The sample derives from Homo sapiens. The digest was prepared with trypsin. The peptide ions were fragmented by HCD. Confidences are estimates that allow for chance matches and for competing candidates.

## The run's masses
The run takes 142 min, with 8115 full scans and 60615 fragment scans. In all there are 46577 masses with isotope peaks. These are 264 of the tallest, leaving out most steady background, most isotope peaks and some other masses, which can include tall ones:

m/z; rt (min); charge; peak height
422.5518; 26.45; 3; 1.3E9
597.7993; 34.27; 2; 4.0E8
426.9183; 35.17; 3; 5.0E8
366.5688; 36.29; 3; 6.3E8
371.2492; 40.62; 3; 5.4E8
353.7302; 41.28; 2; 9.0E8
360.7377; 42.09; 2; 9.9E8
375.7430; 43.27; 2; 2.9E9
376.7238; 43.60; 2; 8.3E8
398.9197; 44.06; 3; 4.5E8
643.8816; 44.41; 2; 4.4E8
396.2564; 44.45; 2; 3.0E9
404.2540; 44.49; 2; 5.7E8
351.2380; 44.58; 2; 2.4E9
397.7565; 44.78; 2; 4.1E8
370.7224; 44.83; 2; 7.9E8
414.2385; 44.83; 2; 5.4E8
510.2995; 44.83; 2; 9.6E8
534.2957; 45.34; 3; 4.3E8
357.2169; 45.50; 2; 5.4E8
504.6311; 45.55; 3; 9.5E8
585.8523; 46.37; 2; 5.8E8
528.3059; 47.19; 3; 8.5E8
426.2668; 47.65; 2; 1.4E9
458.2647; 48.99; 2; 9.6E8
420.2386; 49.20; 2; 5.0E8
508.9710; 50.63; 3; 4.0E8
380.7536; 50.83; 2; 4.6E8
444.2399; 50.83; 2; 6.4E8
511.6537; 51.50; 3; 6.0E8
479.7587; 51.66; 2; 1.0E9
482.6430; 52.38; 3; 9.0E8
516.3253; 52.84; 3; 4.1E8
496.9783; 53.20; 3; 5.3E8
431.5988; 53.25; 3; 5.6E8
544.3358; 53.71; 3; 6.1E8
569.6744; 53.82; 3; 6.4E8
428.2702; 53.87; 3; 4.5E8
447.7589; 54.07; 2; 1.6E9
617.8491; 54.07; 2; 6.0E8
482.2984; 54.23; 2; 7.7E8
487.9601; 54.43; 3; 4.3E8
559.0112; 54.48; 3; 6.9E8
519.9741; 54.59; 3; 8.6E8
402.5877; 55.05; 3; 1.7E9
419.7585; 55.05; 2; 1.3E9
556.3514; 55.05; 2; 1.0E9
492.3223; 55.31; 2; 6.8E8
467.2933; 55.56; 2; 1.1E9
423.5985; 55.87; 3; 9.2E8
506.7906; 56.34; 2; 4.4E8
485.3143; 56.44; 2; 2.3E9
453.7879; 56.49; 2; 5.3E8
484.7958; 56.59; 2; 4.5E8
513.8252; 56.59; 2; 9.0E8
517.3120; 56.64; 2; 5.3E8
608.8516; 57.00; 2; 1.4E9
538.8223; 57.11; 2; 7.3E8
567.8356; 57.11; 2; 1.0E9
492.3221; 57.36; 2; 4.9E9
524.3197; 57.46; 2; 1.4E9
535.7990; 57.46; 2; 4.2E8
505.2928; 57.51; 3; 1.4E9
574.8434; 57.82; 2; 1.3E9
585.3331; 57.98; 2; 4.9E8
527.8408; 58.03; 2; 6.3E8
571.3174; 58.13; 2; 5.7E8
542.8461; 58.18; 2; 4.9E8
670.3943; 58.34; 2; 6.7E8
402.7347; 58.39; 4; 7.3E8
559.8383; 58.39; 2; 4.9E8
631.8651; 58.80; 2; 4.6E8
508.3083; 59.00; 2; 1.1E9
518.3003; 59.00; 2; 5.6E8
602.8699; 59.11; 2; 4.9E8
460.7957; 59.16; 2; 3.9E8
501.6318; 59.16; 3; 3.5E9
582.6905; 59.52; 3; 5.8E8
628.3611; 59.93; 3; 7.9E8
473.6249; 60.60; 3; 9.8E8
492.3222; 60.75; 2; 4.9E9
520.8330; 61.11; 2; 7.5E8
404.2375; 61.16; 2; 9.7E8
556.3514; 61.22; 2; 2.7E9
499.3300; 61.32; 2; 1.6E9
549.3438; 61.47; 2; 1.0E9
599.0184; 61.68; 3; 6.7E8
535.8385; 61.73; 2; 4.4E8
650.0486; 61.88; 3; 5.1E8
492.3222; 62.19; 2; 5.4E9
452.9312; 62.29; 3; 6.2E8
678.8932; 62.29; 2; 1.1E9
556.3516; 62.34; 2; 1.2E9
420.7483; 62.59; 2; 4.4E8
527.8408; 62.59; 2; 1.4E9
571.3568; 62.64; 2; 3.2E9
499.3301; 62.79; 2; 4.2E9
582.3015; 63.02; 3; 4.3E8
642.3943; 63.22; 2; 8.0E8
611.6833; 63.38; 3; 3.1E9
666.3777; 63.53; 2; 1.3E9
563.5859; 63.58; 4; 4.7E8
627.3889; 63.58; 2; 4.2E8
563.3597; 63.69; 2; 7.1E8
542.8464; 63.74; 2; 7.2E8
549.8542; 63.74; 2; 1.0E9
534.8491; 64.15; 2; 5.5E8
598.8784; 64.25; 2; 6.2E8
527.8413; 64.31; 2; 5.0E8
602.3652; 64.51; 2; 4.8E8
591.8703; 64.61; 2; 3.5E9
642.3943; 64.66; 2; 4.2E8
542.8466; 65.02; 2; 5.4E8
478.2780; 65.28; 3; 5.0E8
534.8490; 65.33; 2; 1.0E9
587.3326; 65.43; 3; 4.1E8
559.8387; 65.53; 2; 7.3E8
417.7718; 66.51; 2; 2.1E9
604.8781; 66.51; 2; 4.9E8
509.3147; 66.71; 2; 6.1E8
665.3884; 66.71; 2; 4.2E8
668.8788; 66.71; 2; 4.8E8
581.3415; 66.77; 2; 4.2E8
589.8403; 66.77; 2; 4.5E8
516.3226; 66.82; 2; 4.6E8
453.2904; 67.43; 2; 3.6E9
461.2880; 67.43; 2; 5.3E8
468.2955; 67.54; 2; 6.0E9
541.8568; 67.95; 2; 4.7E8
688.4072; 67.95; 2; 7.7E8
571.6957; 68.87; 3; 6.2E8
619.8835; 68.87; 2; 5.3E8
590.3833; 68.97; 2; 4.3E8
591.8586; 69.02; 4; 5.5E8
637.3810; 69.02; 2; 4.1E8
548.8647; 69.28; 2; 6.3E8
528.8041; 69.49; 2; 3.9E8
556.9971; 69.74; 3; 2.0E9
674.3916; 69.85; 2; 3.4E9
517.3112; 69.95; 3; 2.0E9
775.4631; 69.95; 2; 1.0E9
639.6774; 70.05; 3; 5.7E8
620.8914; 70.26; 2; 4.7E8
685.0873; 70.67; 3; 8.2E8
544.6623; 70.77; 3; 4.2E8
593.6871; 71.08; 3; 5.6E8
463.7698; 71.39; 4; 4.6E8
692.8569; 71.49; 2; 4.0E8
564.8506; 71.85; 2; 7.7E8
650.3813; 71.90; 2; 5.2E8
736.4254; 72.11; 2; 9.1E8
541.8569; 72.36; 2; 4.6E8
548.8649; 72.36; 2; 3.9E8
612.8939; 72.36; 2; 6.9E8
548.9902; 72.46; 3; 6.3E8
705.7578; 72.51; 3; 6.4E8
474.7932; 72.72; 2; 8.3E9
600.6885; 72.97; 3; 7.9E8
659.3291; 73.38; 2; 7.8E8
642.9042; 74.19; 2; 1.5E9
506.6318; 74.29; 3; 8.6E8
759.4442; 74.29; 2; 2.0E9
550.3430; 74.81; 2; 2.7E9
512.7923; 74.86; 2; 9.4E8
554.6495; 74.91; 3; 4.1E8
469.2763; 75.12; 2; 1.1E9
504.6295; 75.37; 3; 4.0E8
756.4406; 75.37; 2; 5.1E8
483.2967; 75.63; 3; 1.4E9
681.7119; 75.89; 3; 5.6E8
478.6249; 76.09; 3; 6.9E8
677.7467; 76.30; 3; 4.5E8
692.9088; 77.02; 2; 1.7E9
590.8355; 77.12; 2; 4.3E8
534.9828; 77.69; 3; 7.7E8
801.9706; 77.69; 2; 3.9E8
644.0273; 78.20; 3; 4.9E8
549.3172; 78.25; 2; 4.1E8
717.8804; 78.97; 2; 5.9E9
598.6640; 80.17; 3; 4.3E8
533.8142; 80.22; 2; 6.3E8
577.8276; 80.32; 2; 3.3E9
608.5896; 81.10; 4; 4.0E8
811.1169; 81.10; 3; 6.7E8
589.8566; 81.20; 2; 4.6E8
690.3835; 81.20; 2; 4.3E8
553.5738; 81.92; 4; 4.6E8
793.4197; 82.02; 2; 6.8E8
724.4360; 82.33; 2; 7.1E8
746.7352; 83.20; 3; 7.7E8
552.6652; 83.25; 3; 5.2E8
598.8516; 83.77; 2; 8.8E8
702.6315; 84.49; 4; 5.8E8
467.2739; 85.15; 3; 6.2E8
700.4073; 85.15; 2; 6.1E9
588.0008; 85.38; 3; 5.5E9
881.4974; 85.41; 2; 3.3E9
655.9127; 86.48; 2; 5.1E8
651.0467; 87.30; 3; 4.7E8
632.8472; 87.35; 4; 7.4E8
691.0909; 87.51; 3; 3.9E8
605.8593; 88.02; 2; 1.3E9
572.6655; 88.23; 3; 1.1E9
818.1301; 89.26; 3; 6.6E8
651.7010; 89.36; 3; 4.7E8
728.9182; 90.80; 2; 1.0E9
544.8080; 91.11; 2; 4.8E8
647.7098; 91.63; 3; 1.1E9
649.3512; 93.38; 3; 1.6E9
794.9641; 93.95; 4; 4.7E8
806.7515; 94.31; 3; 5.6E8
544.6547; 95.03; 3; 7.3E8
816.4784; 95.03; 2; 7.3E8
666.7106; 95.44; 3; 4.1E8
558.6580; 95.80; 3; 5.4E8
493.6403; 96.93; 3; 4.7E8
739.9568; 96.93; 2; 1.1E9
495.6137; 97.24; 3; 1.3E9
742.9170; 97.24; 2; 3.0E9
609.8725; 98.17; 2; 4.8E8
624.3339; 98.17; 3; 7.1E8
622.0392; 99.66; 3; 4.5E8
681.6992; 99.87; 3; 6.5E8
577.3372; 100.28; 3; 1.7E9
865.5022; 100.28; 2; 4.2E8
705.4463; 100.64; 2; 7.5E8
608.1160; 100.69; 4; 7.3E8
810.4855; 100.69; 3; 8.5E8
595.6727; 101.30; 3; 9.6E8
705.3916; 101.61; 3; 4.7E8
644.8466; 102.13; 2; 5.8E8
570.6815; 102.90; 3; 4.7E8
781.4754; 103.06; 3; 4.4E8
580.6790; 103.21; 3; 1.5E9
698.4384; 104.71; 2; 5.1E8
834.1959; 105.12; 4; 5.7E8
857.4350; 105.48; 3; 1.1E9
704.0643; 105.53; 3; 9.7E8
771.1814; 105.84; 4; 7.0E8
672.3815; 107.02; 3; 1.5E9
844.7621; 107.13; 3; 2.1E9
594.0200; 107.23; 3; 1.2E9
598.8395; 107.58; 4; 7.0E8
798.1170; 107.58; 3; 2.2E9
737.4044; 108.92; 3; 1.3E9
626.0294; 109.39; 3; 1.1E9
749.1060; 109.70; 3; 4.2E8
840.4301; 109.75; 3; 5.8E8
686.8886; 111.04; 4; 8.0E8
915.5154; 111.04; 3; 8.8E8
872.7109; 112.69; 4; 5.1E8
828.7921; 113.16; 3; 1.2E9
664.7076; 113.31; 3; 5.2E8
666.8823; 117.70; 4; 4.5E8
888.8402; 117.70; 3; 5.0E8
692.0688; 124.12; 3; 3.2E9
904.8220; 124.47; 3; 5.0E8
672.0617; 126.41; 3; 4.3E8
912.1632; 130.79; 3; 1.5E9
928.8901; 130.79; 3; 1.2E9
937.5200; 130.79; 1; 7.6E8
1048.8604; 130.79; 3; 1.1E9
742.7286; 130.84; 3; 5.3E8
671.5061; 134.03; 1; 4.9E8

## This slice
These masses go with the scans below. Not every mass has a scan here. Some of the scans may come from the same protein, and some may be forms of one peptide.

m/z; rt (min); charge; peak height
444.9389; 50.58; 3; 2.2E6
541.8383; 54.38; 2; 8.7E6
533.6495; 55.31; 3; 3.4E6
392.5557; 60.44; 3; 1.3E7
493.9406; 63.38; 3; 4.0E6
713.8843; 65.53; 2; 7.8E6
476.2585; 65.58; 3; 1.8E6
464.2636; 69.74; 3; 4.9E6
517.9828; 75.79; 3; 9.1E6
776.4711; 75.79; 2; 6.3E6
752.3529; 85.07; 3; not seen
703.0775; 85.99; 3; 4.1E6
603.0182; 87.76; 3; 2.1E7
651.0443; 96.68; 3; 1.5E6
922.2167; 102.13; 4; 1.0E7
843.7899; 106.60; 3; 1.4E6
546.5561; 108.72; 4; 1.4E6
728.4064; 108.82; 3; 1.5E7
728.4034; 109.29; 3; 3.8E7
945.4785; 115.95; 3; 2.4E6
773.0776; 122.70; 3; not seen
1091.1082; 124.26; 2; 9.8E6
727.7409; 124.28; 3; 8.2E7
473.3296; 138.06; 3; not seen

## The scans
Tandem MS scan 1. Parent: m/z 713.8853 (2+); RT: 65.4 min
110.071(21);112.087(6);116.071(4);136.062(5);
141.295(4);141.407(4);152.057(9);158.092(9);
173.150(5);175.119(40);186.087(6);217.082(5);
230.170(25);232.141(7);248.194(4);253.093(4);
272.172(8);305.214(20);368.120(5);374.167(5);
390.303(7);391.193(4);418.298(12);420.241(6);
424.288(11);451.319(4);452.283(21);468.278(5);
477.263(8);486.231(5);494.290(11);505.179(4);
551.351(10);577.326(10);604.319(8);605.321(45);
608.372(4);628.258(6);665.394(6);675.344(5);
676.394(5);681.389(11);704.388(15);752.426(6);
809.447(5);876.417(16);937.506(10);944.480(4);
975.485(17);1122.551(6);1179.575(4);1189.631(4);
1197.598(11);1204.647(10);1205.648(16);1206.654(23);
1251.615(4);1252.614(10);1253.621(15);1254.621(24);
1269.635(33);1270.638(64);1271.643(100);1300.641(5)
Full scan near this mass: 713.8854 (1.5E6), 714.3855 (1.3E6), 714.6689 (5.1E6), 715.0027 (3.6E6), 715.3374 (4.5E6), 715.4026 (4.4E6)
Fragment assignments: 175.119 is y1, 391.193 is y3, 675.344 is y6, 876.417 is y9, 975.485 is y10, 452.283 is b1, 551.351 is b2, 608.372 is b3, 665.394 is b4, 752.426 is b5, 809.447 is b6, 937.506 is b7, 158.092 is y1-17, 374.167 is y3-17, 424.288 is a1, 112.087 is R-17 immonium, 305.214 is intact tag
Putative peptide: (tmtpro)-FVGGSGQVSER - 99%

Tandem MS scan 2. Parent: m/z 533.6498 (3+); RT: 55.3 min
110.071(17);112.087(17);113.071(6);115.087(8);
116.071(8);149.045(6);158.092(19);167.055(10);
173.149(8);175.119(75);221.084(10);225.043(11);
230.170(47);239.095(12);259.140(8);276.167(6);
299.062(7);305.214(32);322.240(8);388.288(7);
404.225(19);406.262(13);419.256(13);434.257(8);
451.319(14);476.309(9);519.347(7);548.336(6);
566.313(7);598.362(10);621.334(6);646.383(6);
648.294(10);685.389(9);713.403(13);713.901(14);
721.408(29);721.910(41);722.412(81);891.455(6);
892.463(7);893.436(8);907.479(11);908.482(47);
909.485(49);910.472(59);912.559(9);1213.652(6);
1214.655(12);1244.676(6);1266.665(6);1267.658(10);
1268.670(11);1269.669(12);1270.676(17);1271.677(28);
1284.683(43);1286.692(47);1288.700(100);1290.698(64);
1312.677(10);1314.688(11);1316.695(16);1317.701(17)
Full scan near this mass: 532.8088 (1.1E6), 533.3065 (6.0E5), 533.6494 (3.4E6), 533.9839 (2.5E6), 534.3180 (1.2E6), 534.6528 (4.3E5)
Fragment assignments: 175.119 is y1, 276.167 is y2, 404.225 is y3, 648.294 is y5, 406.262 is b1, 519.347 is b2, 598.362 is b5^2, 158.092 is y1-17, 259.140 is y2-17, 112.087 is R-17 immonium, 305.214 is intact tag
Putative peptide: (tmtpro)-TLK(tmtpro)DEQTR - 90%

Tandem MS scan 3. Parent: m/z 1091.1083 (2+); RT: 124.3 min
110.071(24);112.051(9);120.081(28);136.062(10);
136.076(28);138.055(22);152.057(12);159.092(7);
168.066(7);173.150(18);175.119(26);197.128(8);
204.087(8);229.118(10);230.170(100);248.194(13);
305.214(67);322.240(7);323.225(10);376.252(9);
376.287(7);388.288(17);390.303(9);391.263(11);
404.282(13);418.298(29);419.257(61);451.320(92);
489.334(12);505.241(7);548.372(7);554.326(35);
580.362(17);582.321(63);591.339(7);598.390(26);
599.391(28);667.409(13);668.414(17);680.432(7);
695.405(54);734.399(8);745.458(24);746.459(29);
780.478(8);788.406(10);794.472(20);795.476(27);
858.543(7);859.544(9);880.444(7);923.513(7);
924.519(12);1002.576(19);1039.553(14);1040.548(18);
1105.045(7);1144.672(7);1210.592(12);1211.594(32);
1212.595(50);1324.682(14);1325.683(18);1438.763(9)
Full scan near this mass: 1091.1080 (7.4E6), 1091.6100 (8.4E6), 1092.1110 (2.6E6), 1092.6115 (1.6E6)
Fragment assignments: 451.320 is y1, 598.390 is y2, 745.458 is y3, 858.543 is y4, 419.257 is b1, 582.321 is b2, 695.405 is b3, 794.472 is b4, 923.513 is b5, 1210.592 is b8, 391.263 is a1, 554.326 is a2, 667.409 is a3, 120.081 is F immonium, 136.076 is Y immonium, 305.214 is intact tag
Putative peptide: (tmtpro)-NYIVEDGDIIFFK(tmtpro) - 99%

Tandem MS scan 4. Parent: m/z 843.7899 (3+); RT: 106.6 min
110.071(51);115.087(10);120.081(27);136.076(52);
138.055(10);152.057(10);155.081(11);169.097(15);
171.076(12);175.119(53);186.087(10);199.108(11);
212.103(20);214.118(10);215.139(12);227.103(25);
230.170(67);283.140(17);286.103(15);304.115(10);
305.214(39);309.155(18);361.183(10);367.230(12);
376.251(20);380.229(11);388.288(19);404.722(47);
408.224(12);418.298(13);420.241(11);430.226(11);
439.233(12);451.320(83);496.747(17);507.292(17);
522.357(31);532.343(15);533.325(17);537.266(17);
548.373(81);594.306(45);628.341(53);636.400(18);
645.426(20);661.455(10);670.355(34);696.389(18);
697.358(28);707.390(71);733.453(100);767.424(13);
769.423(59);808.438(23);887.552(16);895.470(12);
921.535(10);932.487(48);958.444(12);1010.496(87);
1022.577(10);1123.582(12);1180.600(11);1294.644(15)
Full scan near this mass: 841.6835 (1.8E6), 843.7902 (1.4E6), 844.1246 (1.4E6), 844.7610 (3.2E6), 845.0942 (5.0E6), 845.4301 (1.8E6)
Fragment assignments: 451.320 is y1, 548.373 is y2, 661.455 is y3, 887.552 is y5, 376.251 is b1, 507.292 is b2, 670.355 is b3, 769.423 is b4, 932.487 is b5, 286.103 is internal ESS-18, 304.115 is internal ESS, 309.155 is internal PPN, 408.224 is internal PPNV, 537.266 is internal PPNVE, 136.076 is Y immonium, 305.214 is intact tag
Putative peptide: (tmtpro)-AMYVYPPNVESSPELPK(tmtpro) - 99%
Looks chimeric with: (tmtpro)-SSDITSDLGNVLTSTPNAK(tmtpro)/3 at m/z 843.46, with 522.357 is y2, 594.306 is b3, 636.400 is y3, 707.390 is b4, 733.453 is y4, 808.438 is b5, 895.470 is b6, 921.535 is y6, 1010.496 is b7, 1022.577 is y7, 1123.582 is b8, 1180.600 is b9, 1294.644 is b10

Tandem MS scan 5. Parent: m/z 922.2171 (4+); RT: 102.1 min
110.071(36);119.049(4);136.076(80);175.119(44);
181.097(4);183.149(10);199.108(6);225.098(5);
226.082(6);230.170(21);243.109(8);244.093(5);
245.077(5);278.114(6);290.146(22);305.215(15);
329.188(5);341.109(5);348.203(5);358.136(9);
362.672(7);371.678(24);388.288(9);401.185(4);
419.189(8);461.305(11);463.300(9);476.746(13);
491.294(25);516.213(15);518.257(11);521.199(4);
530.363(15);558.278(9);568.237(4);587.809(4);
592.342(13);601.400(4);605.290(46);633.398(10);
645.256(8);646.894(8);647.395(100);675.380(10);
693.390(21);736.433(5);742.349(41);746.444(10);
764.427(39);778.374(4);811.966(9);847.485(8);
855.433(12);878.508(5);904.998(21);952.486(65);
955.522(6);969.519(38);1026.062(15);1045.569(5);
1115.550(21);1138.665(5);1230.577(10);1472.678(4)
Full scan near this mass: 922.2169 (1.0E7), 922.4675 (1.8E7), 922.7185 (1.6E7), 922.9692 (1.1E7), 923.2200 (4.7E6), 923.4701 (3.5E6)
Fragment assignments: 175.119 is y1, 290.146 is y2, 419.189 is y3, 518.257 is y4, 605.290 is y5, 742.349 is y6, 371.678 is y6^2, 855.433 is y7, 952.486 is y8, 476.746 is y8^2, 1115.550 is y9, 558.278 is y9^2, 1230.577 is y10, 1472.678 is y12, 491.294 is b1, 592.342 is b2, 693.390 is b3, 764.427 is b4, 647.395 is b6^2, 746.444 is b8^2, 811.966 is b9^2, 847.485 is b10^2, 904.998 is b11^2, 969.519 is b12^2, 1026.062 is b13^2, 362.672 is y6-18^2, 675.380 is b3-18, 463.300 is a1, 736.433 is a4, 181.097 is internal PT-18, 199.108 is internal PT, 225.098 is internal HS, 243.109 is internal NQ, 244.093 is internal QD, 245.077 is internal DE, 278.114 is internal YN, 348.203 is internal PIH, 358.136 is internal NQD, 401.185 is internal PTMA, 516.213 is internal PTMAD, 521.199 is internal YNQD, 530.363 is internal PK(tmtpro), 601.400 is internal APK(tmtpro), 645.256 is internal PTMADE, 110.071 is H immonium, 136.076 is Y immonium, 305.215 is intact tag
Putative peptide: (tmtpro)-WTTAPK(tmtpro)PTMADELYNQDYPIHSVEDR - 99%

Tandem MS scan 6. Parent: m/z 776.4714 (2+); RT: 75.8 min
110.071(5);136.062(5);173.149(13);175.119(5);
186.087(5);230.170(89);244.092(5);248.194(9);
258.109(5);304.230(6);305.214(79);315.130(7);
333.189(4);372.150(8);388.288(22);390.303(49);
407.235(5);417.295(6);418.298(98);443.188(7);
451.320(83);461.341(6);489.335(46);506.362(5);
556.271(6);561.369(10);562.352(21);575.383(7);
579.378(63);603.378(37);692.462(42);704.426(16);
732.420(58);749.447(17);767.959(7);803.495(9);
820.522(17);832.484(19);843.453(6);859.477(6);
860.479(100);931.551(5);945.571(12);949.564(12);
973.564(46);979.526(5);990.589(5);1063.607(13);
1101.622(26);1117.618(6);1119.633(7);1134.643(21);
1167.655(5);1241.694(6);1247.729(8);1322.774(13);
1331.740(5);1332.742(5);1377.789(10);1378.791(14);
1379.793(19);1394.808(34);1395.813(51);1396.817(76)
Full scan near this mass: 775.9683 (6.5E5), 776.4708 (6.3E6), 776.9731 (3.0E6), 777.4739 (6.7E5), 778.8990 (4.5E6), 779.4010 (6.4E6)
Fragment assignments: 451.320 is y1, 579.378 is y2, 692.462 is y3, 820.522 is y4, 949.564 is y5, 1063.607 is y6, 1134.643 is y7, 418.298 is b1, 489.335 is b2, 603.378 is b3, 732.420 is b4, 860.479 is b5, 973.564 is b6, 1101.622 is b7, 561.369 is y2-18, 562.352 is y2-17, 803.495 is y4-17, 931.551 is y5-18, 1117.618 is y7-17, 843.453 is b5-17, 390.303 is a1, 461.341 is a2, 575.383 is a3, 704.426 is a4, 832.484 is a5, 945.571 is a6, 767.959 is parent-17^2, 186.087 is internal AN, 244.092 is internal NE, 258.109 is internal EQ, 315.130 is internal ANE, 372.150 is internal NEQ, 443.188 is internal ANEQ, 305.214 is intact tag
Putative peptide: (tmtpro)-LANEQIQK(tmtpro) - 99%

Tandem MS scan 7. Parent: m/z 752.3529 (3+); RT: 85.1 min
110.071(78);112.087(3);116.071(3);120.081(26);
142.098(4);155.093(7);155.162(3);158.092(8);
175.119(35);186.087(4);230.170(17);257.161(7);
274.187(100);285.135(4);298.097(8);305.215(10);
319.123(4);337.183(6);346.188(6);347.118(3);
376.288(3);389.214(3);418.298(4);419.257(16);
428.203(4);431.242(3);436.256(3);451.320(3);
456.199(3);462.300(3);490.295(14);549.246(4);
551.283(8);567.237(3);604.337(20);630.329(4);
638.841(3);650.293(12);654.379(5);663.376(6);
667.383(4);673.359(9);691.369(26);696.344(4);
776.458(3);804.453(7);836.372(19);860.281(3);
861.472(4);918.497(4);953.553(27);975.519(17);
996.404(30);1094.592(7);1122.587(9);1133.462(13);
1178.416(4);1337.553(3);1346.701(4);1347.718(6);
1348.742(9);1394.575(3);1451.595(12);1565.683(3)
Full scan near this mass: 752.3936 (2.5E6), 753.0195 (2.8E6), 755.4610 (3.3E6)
Fragment assignments: 175.119 is y1, 274.187 is y2, 389.214 is y3, 549.246 is y4, 650.293 is y5, 836.372 is y6, 996.404 is y7, 1133.462 is y8, 567.237 is y8^2, 1337.553 is y10, 1394.575 is y11, 1451.595 is y12, 419.257 is b1, 490.295 is b2, 604.337 is b3, 691.369 is b4, 804.453 is b5, 861.472 is b6, 918.497 is b7, 975.519 is b8, 1122.587 is b9, 630.329 is b10^2, 158.092 is y1-17, 257.161 is y2-17, 673.359 is b4-18, 462.300 is a2, 663.376 is a4, 776.458 is a5, 1094.592 is a9, 186.087 is internal AN, 285.135 is internal FH, 298.097 is internal HC(cam), 319.123 is internal C(cam)W-28, 347.118 is internal C(cam)W, 110.071 is H immonium, 112.087 is R-17 immonium, 120.081 is F immonium, 305.215 is intact tag
Putative peptide: (tmtpro)-NANSLGGGFHC(cam)WTC(cam)DVR - 99%

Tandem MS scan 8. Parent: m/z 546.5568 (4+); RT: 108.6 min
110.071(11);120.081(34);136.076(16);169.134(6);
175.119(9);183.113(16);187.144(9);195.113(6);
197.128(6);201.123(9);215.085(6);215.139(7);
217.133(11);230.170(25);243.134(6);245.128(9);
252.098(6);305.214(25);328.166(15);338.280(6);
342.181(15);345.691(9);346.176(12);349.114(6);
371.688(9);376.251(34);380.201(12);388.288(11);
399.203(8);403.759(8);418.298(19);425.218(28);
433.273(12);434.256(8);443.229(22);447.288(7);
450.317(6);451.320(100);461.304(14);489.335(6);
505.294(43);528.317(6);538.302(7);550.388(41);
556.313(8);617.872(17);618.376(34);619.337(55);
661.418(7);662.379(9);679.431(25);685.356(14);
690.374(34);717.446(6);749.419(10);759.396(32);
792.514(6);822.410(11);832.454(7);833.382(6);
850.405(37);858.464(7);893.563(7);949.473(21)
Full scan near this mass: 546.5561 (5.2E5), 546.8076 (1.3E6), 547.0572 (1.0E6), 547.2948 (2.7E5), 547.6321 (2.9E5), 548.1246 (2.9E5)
Fragment assignments: 451.320 is y1, 550.388 is y2, 679.431 is y3, 792.514 is y4, 893.563 is y5, 447.288 is y5^2, 617.872 is y8^2, 376.251 is b1, 505.294 is b2, 619.337 is b3, 690.374 is b4, 850.405 is b5, 949.473 is b6, 661.418 is y3-18, 833.382 is b5-17, 662.379 is a4, 822.410 is a5, 169.134 is internal VP-28, 187.144 is internal TI-28, 195.113 is internal PP, 197.128 is internal VP, 215.139 is internal TI, 217.133 is internal PF-28, 243.134 is internal IE, 245.128 is internal PF, 328.166 is internal PFT-18, 342.181 is internal PPF, 346.176 is internal PFT, 443.229 is internal PPFT, 556.313 is internal PPFTI, 685.356 is internal PPFTIE, 120.081 is F immonium, 305.214 is intact tag
Putative peptide: (tmtpro)-AENAC(cam)VPPFTIEVK(tmtpro) - 99%

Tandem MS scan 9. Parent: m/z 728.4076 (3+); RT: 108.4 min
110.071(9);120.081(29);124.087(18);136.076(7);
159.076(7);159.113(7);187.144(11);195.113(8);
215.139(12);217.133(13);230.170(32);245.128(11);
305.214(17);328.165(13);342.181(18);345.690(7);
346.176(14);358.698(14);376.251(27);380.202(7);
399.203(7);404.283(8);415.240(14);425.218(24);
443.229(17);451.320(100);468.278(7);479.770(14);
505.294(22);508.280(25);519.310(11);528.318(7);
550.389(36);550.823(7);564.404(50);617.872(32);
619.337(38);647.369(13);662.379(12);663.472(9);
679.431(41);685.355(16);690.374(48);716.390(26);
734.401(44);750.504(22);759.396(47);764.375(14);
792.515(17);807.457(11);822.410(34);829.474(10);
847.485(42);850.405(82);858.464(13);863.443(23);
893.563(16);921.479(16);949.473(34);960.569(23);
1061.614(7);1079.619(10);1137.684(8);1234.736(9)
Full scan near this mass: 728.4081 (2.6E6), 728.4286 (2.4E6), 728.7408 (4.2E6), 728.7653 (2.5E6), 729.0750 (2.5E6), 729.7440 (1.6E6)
Same neutral mass as scan 8, at another charge and at about the same time. The peaks in common include scan 8's b5, b6, y1, y2, y3, y4, y5 and y8^2.
Fragment assignments: 451.320 is y1, 550.389 is y2, 679.431 is y3, 792.515 is y4, 893.563 is y5, 1137.684 is y7, 1234.736 is y8, 617.872 is y8^2, 376.251 is b1, 505.294 is b2, 619.337 is b3, 690.374 is b4, 850.405 is b5, 949.473 is b6, 662.379 is a4, 822.410 is a5, 921.479 is a6, 187.144 is internal TI-28, 195.113 is internal PP, 215.139 is internal TI, 217.133 is internal PF-28, 245.128 is internal PF, 328.165 is internal PFT-18, 342.181 is internal PPF, 346.176 is internal PFT, 443.229 is internal PPFT, 685.355 is internal PPFTIE, 120.081 is F immonium, 305.214 is intact tag
Putative peptide: (tmtpro)-AENAC(cam)VPPFTIEVK(tmtpro) - 99%
Looks chimeric with: (tmtpro)-VDQSILTGESVSVIK(tmtpro)/3 at m/z 728.43, with 519.310 is b2, 564.404 is y2, 647.369 is b3, 663.472 is y3, 734.401 is b4, 750.504 is y4, 847.485 is b5, 960.569 is b6, 1061.614 is b7

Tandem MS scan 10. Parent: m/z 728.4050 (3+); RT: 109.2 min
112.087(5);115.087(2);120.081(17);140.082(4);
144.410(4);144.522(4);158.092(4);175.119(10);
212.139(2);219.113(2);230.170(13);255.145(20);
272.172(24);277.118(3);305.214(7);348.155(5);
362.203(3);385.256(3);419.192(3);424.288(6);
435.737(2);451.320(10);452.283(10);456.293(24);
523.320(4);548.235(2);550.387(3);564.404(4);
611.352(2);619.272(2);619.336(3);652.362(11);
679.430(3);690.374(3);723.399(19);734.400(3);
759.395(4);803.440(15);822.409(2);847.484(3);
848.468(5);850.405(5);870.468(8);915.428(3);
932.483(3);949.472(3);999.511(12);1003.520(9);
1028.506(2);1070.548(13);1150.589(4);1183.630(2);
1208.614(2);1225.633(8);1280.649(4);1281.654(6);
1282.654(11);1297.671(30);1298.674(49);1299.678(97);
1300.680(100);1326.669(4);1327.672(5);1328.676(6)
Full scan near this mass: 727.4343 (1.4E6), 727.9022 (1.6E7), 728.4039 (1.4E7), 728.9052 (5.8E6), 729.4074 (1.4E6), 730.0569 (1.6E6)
Same neutral mass as scan 8, in a different charge state. The peaks in common include scan 8's b3, b4, b5, b6, y1, y2 and y3.
Fragment assignments: 451.320 is y1, 550.387 is y2, 679.430 is y3, 619.336 is b3, 690.374 is b4, 850.405 is b5, 949.472 is b6, 1028.506 is b7-18, 822.409 is a5, 120.081 is F immonium, 305.214 is intact tag
Putative peptide: (tmtpro)-AENAC(cam)VPPFTIEVK(tmtpro) - 90%

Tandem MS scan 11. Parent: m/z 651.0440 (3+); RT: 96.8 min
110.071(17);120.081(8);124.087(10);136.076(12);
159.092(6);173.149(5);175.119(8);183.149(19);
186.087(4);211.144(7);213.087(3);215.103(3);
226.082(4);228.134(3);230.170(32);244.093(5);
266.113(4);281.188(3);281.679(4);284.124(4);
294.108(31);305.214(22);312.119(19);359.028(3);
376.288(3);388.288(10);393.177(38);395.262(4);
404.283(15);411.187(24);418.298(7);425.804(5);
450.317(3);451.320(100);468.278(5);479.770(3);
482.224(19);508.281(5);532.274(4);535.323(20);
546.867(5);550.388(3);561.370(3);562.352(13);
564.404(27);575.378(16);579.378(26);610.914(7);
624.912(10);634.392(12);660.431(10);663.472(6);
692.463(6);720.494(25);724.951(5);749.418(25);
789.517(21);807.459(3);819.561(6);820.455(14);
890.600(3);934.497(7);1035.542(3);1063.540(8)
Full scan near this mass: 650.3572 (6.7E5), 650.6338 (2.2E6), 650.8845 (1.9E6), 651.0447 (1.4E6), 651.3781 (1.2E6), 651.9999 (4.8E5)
Fragment assignments: 451.320 is y1, 579.378 is y2, 692.463 is y3, 789.517 is y4, 395.262 is y4^2, 404.283 is b1, 535.323 is b2, 634.392 is b3, 749.418 is b4, 820.455 is b5, 934.497 is b6, 1063.540 is b7, 561.370 is y2-18, 562.352 is y2-17, 281.679 is y2-17^2, 376.288 is a1, 1035.542 is a7, 305.214 is intact tag
Putative peptide: (tmtpro)-VMVDANEVPIQK(tmtpro) - 99%

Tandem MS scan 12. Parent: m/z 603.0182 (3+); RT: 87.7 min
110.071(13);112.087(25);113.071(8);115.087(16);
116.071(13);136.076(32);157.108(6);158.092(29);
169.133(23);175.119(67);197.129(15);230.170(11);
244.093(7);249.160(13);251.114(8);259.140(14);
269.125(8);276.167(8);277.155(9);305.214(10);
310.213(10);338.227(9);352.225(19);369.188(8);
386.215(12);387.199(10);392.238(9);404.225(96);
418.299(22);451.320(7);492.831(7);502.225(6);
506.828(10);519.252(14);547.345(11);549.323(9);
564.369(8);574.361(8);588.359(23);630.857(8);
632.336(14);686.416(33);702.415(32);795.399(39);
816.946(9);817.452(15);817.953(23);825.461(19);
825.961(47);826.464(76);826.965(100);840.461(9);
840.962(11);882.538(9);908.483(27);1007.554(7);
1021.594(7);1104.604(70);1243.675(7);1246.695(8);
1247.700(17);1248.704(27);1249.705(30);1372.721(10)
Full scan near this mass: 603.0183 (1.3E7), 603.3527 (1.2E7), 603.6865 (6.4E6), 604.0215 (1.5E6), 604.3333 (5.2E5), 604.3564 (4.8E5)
Fragment assignments: 175.119 is y1, 276.167 is y2, 404.225 is y3, 519.252 is y4, 632.336 is y5, 795.399 is y6, 908.483 is y7, 1007.554 is y8, 1104.604 is y9, 630.857 is y10^2, 418.299 is b1, 547.345 is b2, 352.225 is b3^2, 506.828 is b6^2, 588.359 is b7^2, 702.415 is b9^2, 157.108 is y1-18, 158.092 is y1-17, 259.140 is y2-17, 386.215 is y3-18, 387.199 is y3-17, 502.225 is y4-17, 1243.675 is y10-17, 1372.721 is y11-17, 686.416 is b3-17, 392.238 is b4-17^2, 882.538 is b5-17, 169.133 is internal PV-28, 197.129 is internal PV, 244.093 is internal DQ, 249.160 is internal IY-28, 277.155 is internal IY, 310.213 is internal PVI, 112.087 is R-17 immonium, 136.076 is Y immonium, 305.214 is intact tag
Putative peptide: (tmtpro)-LERPVIYIDQTR - 99%

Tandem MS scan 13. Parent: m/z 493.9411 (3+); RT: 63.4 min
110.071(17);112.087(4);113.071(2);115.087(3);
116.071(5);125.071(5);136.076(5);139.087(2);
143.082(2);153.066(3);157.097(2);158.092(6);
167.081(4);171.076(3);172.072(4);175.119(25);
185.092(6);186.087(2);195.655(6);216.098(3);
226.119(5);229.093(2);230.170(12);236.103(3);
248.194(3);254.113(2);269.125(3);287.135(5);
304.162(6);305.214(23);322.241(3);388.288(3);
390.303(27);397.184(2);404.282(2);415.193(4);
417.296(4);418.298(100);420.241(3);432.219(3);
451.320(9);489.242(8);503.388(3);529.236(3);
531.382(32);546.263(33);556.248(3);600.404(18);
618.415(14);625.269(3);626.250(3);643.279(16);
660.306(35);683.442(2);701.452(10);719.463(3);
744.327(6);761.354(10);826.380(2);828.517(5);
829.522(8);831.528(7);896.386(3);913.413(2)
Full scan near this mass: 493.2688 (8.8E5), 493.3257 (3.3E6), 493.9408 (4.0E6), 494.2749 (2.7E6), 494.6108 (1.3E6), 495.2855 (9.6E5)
Fragment assignments: 175.119 is y1, 304.162 is y2, 432.219 is y3, 489.242 is y4, 546.263 is y5, 660.306 is y6, 761.354 is y7, 418.298 is b1, 531.382 is b2, 618.415 is b3, 719.463 is b4, 158.092 is y1-17, 287.135 is y2-17, 415.193 is y3-17, 529.236 is y5-17, 643.279 is y6-17, 744.327 is y7-17, 600.404 is b3-18, 701.452 is b4-18, 390.303 is a1, 503.388 is a2, 172.072 is internal NG, 186.087 is internal GQ, 216.098 is internal TN, 229.093 is internal NGG, 112.087 is R-17 immonium, 305.214 is intact tag
Putative peptide: (tmtpro)-IISTTNGGQER - 99%

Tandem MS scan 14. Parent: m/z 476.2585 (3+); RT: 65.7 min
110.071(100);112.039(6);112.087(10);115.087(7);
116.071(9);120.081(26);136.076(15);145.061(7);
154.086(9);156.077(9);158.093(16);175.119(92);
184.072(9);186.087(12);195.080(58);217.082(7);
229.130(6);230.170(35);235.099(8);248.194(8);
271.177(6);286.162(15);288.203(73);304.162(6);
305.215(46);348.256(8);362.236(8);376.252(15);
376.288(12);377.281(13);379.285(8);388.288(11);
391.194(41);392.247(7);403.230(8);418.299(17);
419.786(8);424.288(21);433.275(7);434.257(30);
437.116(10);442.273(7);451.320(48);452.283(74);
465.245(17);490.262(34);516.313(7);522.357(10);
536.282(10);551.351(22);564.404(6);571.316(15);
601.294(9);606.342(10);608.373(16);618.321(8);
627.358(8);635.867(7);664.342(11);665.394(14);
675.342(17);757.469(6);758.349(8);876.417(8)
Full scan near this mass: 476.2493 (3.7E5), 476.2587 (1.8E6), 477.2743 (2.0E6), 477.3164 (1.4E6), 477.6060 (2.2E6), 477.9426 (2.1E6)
The same neutral mass as scan 1, at another charge and at about the same time. The peaks in common include that scan's b1, b2, b3, b4, y1, y3, y6 and y9.
Fragment assignments: 175.119 is y1, 304.162 is y2, 391.194 is y3, 490.262 is y4, 618.321 is y5, 675.342 is y6, 876.417 is y9, 452.283 is b1, 551.351 is b2, 608.373 is b3, 665.394 is b4, 158.093 is y1-17, 601.294 is y5-17, 424.288 is a1, 112.087 is R-17 immonium, 120.081 is F immonium, 305.215 is intact tag
Putative peptide: (tmtpro)-FVGGSGQVSER - 99%

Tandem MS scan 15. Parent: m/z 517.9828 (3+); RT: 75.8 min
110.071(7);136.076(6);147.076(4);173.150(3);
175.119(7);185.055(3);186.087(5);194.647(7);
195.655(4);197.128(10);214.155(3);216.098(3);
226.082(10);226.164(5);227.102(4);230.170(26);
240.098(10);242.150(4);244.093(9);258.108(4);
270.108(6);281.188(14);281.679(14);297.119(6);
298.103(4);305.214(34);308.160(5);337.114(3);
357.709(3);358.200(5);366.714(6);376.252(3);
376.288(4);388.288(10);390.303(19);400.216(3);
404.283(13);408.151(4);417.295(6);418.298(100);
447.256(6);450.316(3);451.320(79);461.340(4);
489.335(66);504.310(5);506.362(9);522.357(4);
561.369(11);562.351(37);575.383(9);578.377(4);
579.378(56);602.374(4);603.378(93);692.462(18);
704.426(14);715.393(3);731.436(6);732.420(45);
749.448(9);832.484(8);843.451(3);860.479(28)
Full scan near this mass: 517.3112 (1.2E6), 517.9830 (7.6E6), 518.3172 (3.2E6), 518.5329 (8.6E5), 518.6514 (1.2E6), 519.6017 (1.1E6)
The same neutral mass as scan 6, at another charge and at about the same time. Shared peaks include scan 6's b1, b2, b3, b4, b5, y1, y2 and y3.
Fragment assignments: 451.320 is y1, 226.164 is y1^2, 579.378 is y2, 692.462 is y3, 418.298 is b1, 489.335 is b2, 603.378 is b3, 732.420 is b4, 860.479 is b5, 561.369 is y2-18, 562.351 is y2-17, 281.679 is y2-17^2, 715.393 is b4-17, 843.451 is b5-17, 390.303 is a1, 461.340 is a2, 575.383 is a3, 704.426 is a4, 832.484 is a5, 186.087 is internal AN, 214.155 is internal QI-28, 216.098 is internal NE-28, 226.082 is internal NE-18, 240.098 is internal EQ-18, 242.150 is internal QI, 244.093 is internal NE, 258.108 is internal EQ, 305.214 is intact tag
Putative peptide: (tmtpro)-LANEQIQK(tmtpro) - 99%

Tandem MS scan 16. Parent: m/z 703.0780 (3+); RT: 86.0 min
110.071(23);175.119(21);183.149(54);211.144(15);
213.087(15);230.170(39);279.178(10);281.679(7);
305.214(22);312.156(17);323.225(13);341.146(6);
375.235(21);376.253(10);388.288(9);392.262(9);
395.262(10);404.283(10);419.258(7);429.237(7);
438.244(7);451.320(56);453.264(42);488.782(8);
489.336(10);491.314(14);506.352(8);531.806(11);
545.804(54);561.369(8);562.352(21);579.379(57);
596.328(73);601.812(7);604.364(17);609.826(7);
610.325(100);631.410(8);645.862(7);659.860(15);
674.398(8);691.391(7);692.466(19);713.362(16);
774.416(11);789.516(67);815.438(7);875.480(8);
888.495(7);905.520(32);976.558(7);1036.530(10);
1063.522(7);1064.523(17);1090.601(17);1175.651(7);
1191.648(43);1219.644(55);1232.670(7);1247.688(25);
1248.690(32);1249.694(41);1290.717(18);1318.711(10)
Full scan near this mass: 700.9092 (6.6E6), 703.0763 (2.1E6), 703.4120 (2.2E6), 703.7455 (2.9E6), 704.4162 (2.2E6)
Relative to scan 11, this peptide measures about 156.10 Da heavier. The peaks in common include that scan's y1, y2, y3, y4 and y4^2. Moved by the same mass: scan 11's b4 to 905.520 (b5 here), b5 to 976.558 (b6 here), b6 to 1090.601 (b7 here), b7 to 1219.644 (b8 here).
Fragment assignments: 451.320 is y1, 579.379 is y2, 692.466 is y3, 789.516 is y4, 395.262 is y4^2, 905.520 is b5, 453.264 is b5^2, 976.558 is b6, 488.782 is b6^2, 1090.601 is b7, 545.804 is b7^2, 1219.644 is b8, 610.325 is b8^2, 1318.711 is b9, 659.860 is b9^2, 561.369 is y2-18, 562.352 is y2-17, 281.679 is y2-17^2, 815.438 is y12-17^2, 674.398 is b3-17, 888.495 is b5-17, 601.812 is b8-17^2, 1191.648 is a8, 1290.717 is a9, 183.149 is internal PI-28, 211.144 is internal PI, 305.214 is intact tag
Putative peptide: (tmtpro)-RVMVDANEVPIQK(tmtpro) - 99%

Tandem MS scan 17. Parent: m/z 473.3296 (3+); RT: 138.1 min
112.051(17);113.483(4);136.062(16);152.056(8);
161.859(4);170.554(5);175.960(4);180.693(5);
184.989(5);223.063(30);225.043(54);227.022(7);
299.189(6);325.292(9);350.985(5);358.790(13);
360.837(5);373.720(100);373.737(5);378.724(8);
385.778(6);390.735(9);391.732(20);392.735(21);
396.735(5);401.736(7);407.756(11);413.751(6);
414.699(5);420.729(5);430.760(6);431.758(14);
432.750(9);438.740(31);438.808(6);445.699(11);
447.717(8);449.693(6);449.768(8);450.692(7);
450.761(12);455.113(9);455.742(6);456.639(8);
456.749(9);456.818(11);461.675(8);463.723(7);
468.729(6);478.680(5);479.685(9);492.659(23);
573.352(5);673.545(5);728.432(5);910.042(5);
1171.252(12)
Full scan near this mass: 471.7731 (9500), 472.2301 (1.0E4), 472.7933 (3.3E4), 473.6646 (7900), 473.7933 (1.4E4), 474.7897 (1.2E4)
Fragment assignments: -
Putative peptide: no reliable match

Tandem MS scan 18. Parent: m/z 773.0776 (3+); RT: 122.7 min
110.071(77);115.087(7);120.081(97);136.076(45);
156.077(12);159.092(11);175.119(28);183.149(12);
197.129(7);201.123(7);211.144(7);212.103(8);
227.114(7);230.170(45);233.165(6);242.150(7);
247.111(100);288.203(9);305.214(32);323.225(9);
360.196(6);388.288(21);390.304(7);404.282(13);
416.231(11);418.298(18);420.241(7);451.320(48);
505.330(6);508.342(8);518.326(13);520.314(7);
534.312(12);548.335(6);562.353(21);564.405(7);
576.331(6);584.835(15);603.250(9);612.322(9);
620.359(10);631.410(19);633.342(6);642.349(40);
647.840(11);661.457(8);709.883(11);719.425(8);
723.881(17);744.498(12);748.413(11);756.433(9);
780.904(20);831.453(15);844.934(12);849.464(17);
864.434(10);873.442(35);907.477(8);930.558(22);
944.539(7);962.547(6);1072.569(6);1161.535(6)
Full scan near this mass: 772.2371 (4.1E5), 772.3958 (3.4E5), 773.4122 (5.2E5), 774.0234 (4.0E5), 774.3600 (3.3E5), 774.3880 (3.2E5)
Fragment assignments: 247.111 is y2, 360.196 is y3, 404.282 is b1, 518.326 is b2, 631.410 is b3, 744.498 is b4, 930.558 is b6, 534.312 is b7^2, 584.835 is b8^2, 642.349 is b9^2, 723.881 is b10^2, 780.904 is b11^2, 844.934 is b12^2, 873.442 is b13^2, 633.342 is b9-18^2, 864.434 is b13-18^2, 183.149 is internal LP-28, 211.144 is internal LP, 110.071 is H immonium, 136.076 is Y immonium, 305.214 is intact tag
Putative peptide: (tmtpro)-VNLIGEHTDYNQGLVLPM - 99%

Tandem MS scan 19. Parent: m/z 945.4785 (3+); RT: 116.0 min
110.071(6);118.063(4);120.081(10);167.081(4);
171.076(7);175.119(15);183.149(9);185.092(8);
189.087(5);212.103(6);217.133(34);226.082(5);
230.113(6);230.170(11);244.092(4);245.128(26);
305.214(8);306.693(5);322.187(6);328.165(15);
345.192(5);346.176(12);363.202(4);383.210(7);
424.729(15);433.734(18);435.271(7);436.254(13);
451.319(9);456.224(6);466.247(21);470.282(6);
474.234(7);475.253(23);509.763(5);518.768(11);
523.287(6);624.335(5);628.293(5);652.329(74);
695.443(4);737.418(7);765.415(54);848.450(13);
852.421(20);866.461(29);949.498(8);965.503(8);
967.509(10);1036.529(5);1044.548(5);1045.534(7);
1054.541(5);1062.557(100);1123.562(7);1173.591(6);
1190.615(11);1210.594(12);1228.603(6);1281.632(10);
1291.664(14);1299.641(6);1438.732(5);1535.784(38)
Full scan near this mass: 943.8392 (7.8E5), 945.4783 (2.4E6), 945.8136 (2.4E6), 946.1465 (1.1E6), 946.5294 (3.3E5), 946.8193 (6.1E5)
Fragment assignments: 175.119 is y1, 322.187 is y2, 435.271 is y3, 852.421 is y7, 965.503 is y8, 1062.557 is y9, 1190.615 is y10, 1291.664 is y11, 1438.732 is y12, 1535.784 is y13, 436.254 is b1, 523.287 is b2, 652.329 is b3, 765.415 is b4, 866.461 is b5, 967.509 is b6, 1054.541 is b7, 1228.603 is b9, 1299.641 is b10, 1044.548 is y9-18, 1045.534 is y9-17, 1173.591 is y10-17, 848.450 is b5-18, 949.498 is b6-18, 1036.529 is b7-18, 1123.562 is b8-18, 1210.594 is b9-18, 1281.632 is b10-18, 624.335 is a3, 737.418 is a4, 171.076 is internal TS-18, 189.087 is internal TS, 212.103 is internal TQ-18, 217.133 is internal PF-28, 226.082 is internal NE-18, 230.113 is internal TQ, 244.092 is internal NE, 245.128 is internal PF, 328.165 is internal PFT-18, 346.176 is internal PFT, 474.234 is internal PFTQ, 628.293 is internal PLSSNE, 120.081 is F immonium, 305.214 is intact tag
Putative peptide: (tmtpro)-MSEITTSSSAPFTQPLSSNEIFR - 99%

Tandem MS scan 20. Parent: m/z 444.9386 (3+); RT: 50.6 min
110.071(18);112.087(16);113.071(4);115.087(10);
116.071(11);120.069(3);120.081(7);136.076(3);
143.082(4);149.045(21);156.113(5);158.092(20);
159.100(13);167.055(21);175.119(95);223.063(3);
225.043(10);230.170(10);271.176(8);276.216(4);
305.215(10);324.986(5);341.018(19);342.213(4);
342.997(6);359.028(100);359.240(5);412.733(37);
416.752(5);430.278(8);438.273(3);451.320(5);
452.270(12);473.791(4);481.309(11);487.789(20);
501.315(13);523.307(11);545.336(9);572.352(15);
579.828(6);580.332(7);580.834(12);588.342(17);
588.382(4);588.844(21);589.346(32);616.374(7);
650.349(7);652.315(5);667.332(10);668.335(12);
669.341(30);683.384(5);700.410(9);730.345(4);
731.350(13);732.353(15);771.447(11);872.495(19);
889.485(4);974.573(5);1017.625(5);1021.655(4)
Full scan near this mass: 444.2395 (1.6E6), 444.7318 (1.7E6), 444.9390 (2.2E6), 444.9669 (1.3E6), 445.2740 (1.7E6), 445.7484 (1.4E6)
Fragment assignments: 175.119 is y1, 359.240 is y3, 430.278 is y4, 501.315 is y5, 572.352 is y6, 700.410 is y7, 771.447 is y8, 872.495 is y9, 416.752 is b5^2, 452.270 is b6^2, 974.573 is b7, 487.789 is b7^2, 523.307 is b8^2, 158.092 is y1-17, 271.176 is y2-17, 342.213 is y3-17, 683.384 is y7-17, 545.336 is b2-17, 616.374 is b3-17, 112.087 is R-17 immonium, 305.215 is intact tag
Putative peptide: (tmtpro)-RTAQAAAALR - 99%

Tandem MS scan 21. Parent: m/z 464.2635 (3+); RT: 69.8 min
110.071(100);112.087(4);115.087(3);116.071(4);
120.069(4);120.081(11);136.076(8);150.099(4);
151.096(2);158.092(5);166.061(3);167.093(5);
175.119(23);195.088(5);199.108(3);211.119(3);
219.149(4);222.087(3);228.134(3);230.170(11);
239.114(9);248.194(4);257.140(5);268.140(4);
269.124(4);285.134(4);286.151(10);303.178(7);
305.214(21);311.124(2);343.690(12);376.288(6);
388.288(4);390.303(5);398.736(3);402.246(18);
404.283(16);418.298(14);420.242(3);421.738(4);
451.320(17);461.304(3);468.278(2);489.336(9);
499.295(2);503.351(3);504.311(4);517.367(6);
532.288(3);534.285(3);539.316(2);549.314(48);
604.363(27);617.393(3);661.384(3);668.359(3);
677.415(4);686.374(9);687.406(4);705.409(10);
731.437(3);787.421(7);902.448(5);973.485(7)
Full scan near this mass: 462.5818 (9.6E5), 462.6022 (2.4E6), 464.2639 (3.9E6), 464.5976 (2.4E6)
Fragment assignments: 175.119 is y1, 303.178 is y2, 402.246 is y3, 549.314 is y4, 686.374 is y5, 343.690 is y5^2, 787.421 is y6, 902.448 is y7, 973.485 is y8, 418.298 is b1, 489.336 is b2, 604.363 is b3, 705.409 is b4, 421.738 is b5^2, 158.092 is y1-17, 286.151 is y2-17, 532.288 is y4-17, 687.406 is b4-18, 390.303 is a1, 677.415 is a4, 211.119 is internal TH-28, 228.134 is internal VQ, 239.114 is internal TH, 257.140 is internal HF-28, 285.134 is internal HF, 110.071 is H immonium, 112.087 is R-17 immonium, 120.081 is F immonium, 305.214 is intact tag
Putative peptide: (tmtpro)-LADTHFVQR - 99%

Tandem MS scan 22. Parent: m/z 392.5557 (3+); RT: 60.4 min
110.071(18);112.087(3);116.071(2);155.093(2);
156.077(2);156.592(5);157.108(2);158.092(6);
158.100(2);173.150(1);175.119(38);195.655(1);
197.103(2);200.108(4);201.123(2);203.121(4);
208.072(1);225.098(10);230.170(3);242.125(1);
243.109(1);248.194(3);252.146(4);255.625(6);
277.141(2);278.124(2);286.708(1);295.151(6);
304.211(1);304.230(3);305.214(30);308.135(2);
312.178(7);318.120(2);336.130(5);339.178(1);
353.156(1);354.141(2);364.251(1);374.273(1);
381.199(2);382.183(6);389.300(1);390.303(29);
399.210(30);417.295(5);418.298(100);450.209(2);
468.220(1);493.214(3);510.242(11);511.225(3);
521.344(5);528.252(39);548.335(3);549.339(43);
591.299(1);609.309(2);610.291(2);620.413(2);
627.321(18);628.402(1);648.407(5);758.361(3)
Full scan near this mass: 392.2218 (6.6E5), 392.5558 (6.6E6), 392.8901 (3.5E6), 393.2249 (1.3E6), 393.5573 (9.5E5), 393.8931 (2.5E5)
Fragment assignments: 175.119 is y1, 312.178 is y2, 156.592 is y2^2, 399.210 is y3, 200.108 is y3^2, 528.252 is y4, 627.321 is y5, 758.361 is y6, 418.298 is b1, 549.339 is b2, 648.407 is b3, 157.108 is y1-18, 158.092 is y1-17, 295.151 is y2-17, 381.199 is y3-18, 382.183 is y3-17, 510.242 is y4-18, 511.225 is y4-17, 255.625 is y4-18^2, 609.309 is y5-18, 610.291 is y5-17, 390.303 is a1, 521.344 is a2, 620.413 is a3, 197.103 is internal SH-28, 225.098 is internal SH, 336.130 is internal ESH-18, 354.141 is internal ESH, 110.071 is H immonium, 112.087 is R-17 immonium, 305.214 is intact tag
Putative peptide: (tmtpro)-LMVESHR - 99%

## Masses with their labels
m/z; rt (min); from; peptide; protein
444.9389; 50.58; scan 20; (tmtpro)-RTAQAAAALR; GALK1
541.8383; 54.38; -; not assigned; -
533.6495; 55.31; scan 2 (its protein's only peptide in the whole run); (tmtpro)-TLK(tmtpro)DEQTR; TAOK3 (rests on one peptide)
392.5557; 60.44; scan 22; (tmtpro)-LMVESHR; GALK1
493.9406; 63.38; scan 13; (tmtpro)-IISTTNGGQER; MAOB
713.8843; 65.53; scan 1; (tmtpro)-FVGGSGQVSER; MAOB (or a close relative)
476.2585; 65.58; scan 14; (tmtpro)-FVGGSGQVSER; MAOB (or a close relative)
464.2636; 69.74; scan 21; (tmtpro)-LADTHFVQR; POLR3C
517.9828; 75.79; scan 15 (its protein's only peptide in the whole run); (tmtpro)-LANEQIQK(tmtpro); ANTXR2 (rests on one peptide)
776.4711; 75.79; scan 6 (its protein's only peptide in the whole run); (tmtpro)-LANEQIQK(tmtpro); ANTXR2 (rests on one peptide)
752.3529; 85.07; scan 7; (tmtpro)-NANSLGGGFHC(cam)WTC(cam)DVR; GATM
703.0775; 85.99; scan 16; (tmtpro)-RVMVDANEVPIQK(tmtpro); GATM
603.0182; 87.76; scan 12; (tmtpro)-LERPVIYIDQTR; MAOB
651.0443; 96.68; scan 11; (tmtpro)-VMVDANEVPIQK(tmtpro); GATM
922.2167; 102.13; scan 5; (tmtpro)-WTTAPK(tmtpro)PTMADELYNQDYPIHSVEDR; GATM
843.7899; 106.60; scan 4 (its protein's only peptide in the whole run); (tmtpro)-AMYVYPPNVESSPELPK(tmtpro); PIK3CA (rests on one peptide)
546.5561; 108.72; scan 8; (tmtpro)-AENAC(cam)VPPFTIEVK(tmtpro); GATM
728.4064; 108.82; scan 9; (tmtpro)-AENAC(cam)VPPFTIEVK(tmtpro); GATM
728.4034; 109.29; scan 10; (tmtpro)-AENAC(cam)VPPFTIEVK(tmtpro); GATM
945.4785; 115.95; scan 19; (tmtpro)-MSEITTSSSAPFTQPLSSNEIFR; POLR3C
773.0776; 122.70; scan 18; (tmtpro)-VNLIGEHTDYNQGLVLPM; GALK1
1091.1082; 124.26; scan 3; (tmtpro)-NYIVEDGDIIFFK(tmtpro); OLA1
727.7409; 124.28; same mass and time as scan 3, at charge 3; (tmtpro)-NYIVEDGDIIFFK(tmtpro); OLA1
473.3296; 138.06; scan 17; not assigned; -

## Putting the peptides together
- Scans 1, 12, 13 and 14: 3 peptides of Amine oxidase [flavin-containing] B (MAOB, P27338). These scans cover residues 198-208, 210-220 and 231-242 of its 520 residues. 1 of the peptides could also come from a close relative.
- Scans 5, 7, 8, 9, 10, 11 and 16: 5 peptides of Glycine amidinotransferase, mitochondrial (GATM, P50440). These scans cover residues 83-96, 210-235, 369-381 and 397-413 of its 423 residues.
- Scans 18, 20 and 22: 3 peptides of Galactokinase (GALK1, P51570). These scans cover residues 38-55, 287-296 and 306-312 of its 392 residues.
- Scans 19 and 21: 2 peptides of DNA-directed RNA polymerase III subunit RPC3 (POLR3C, Q9BUI4). These scans cover residues 151-159 and 273-295 of its 534 residues.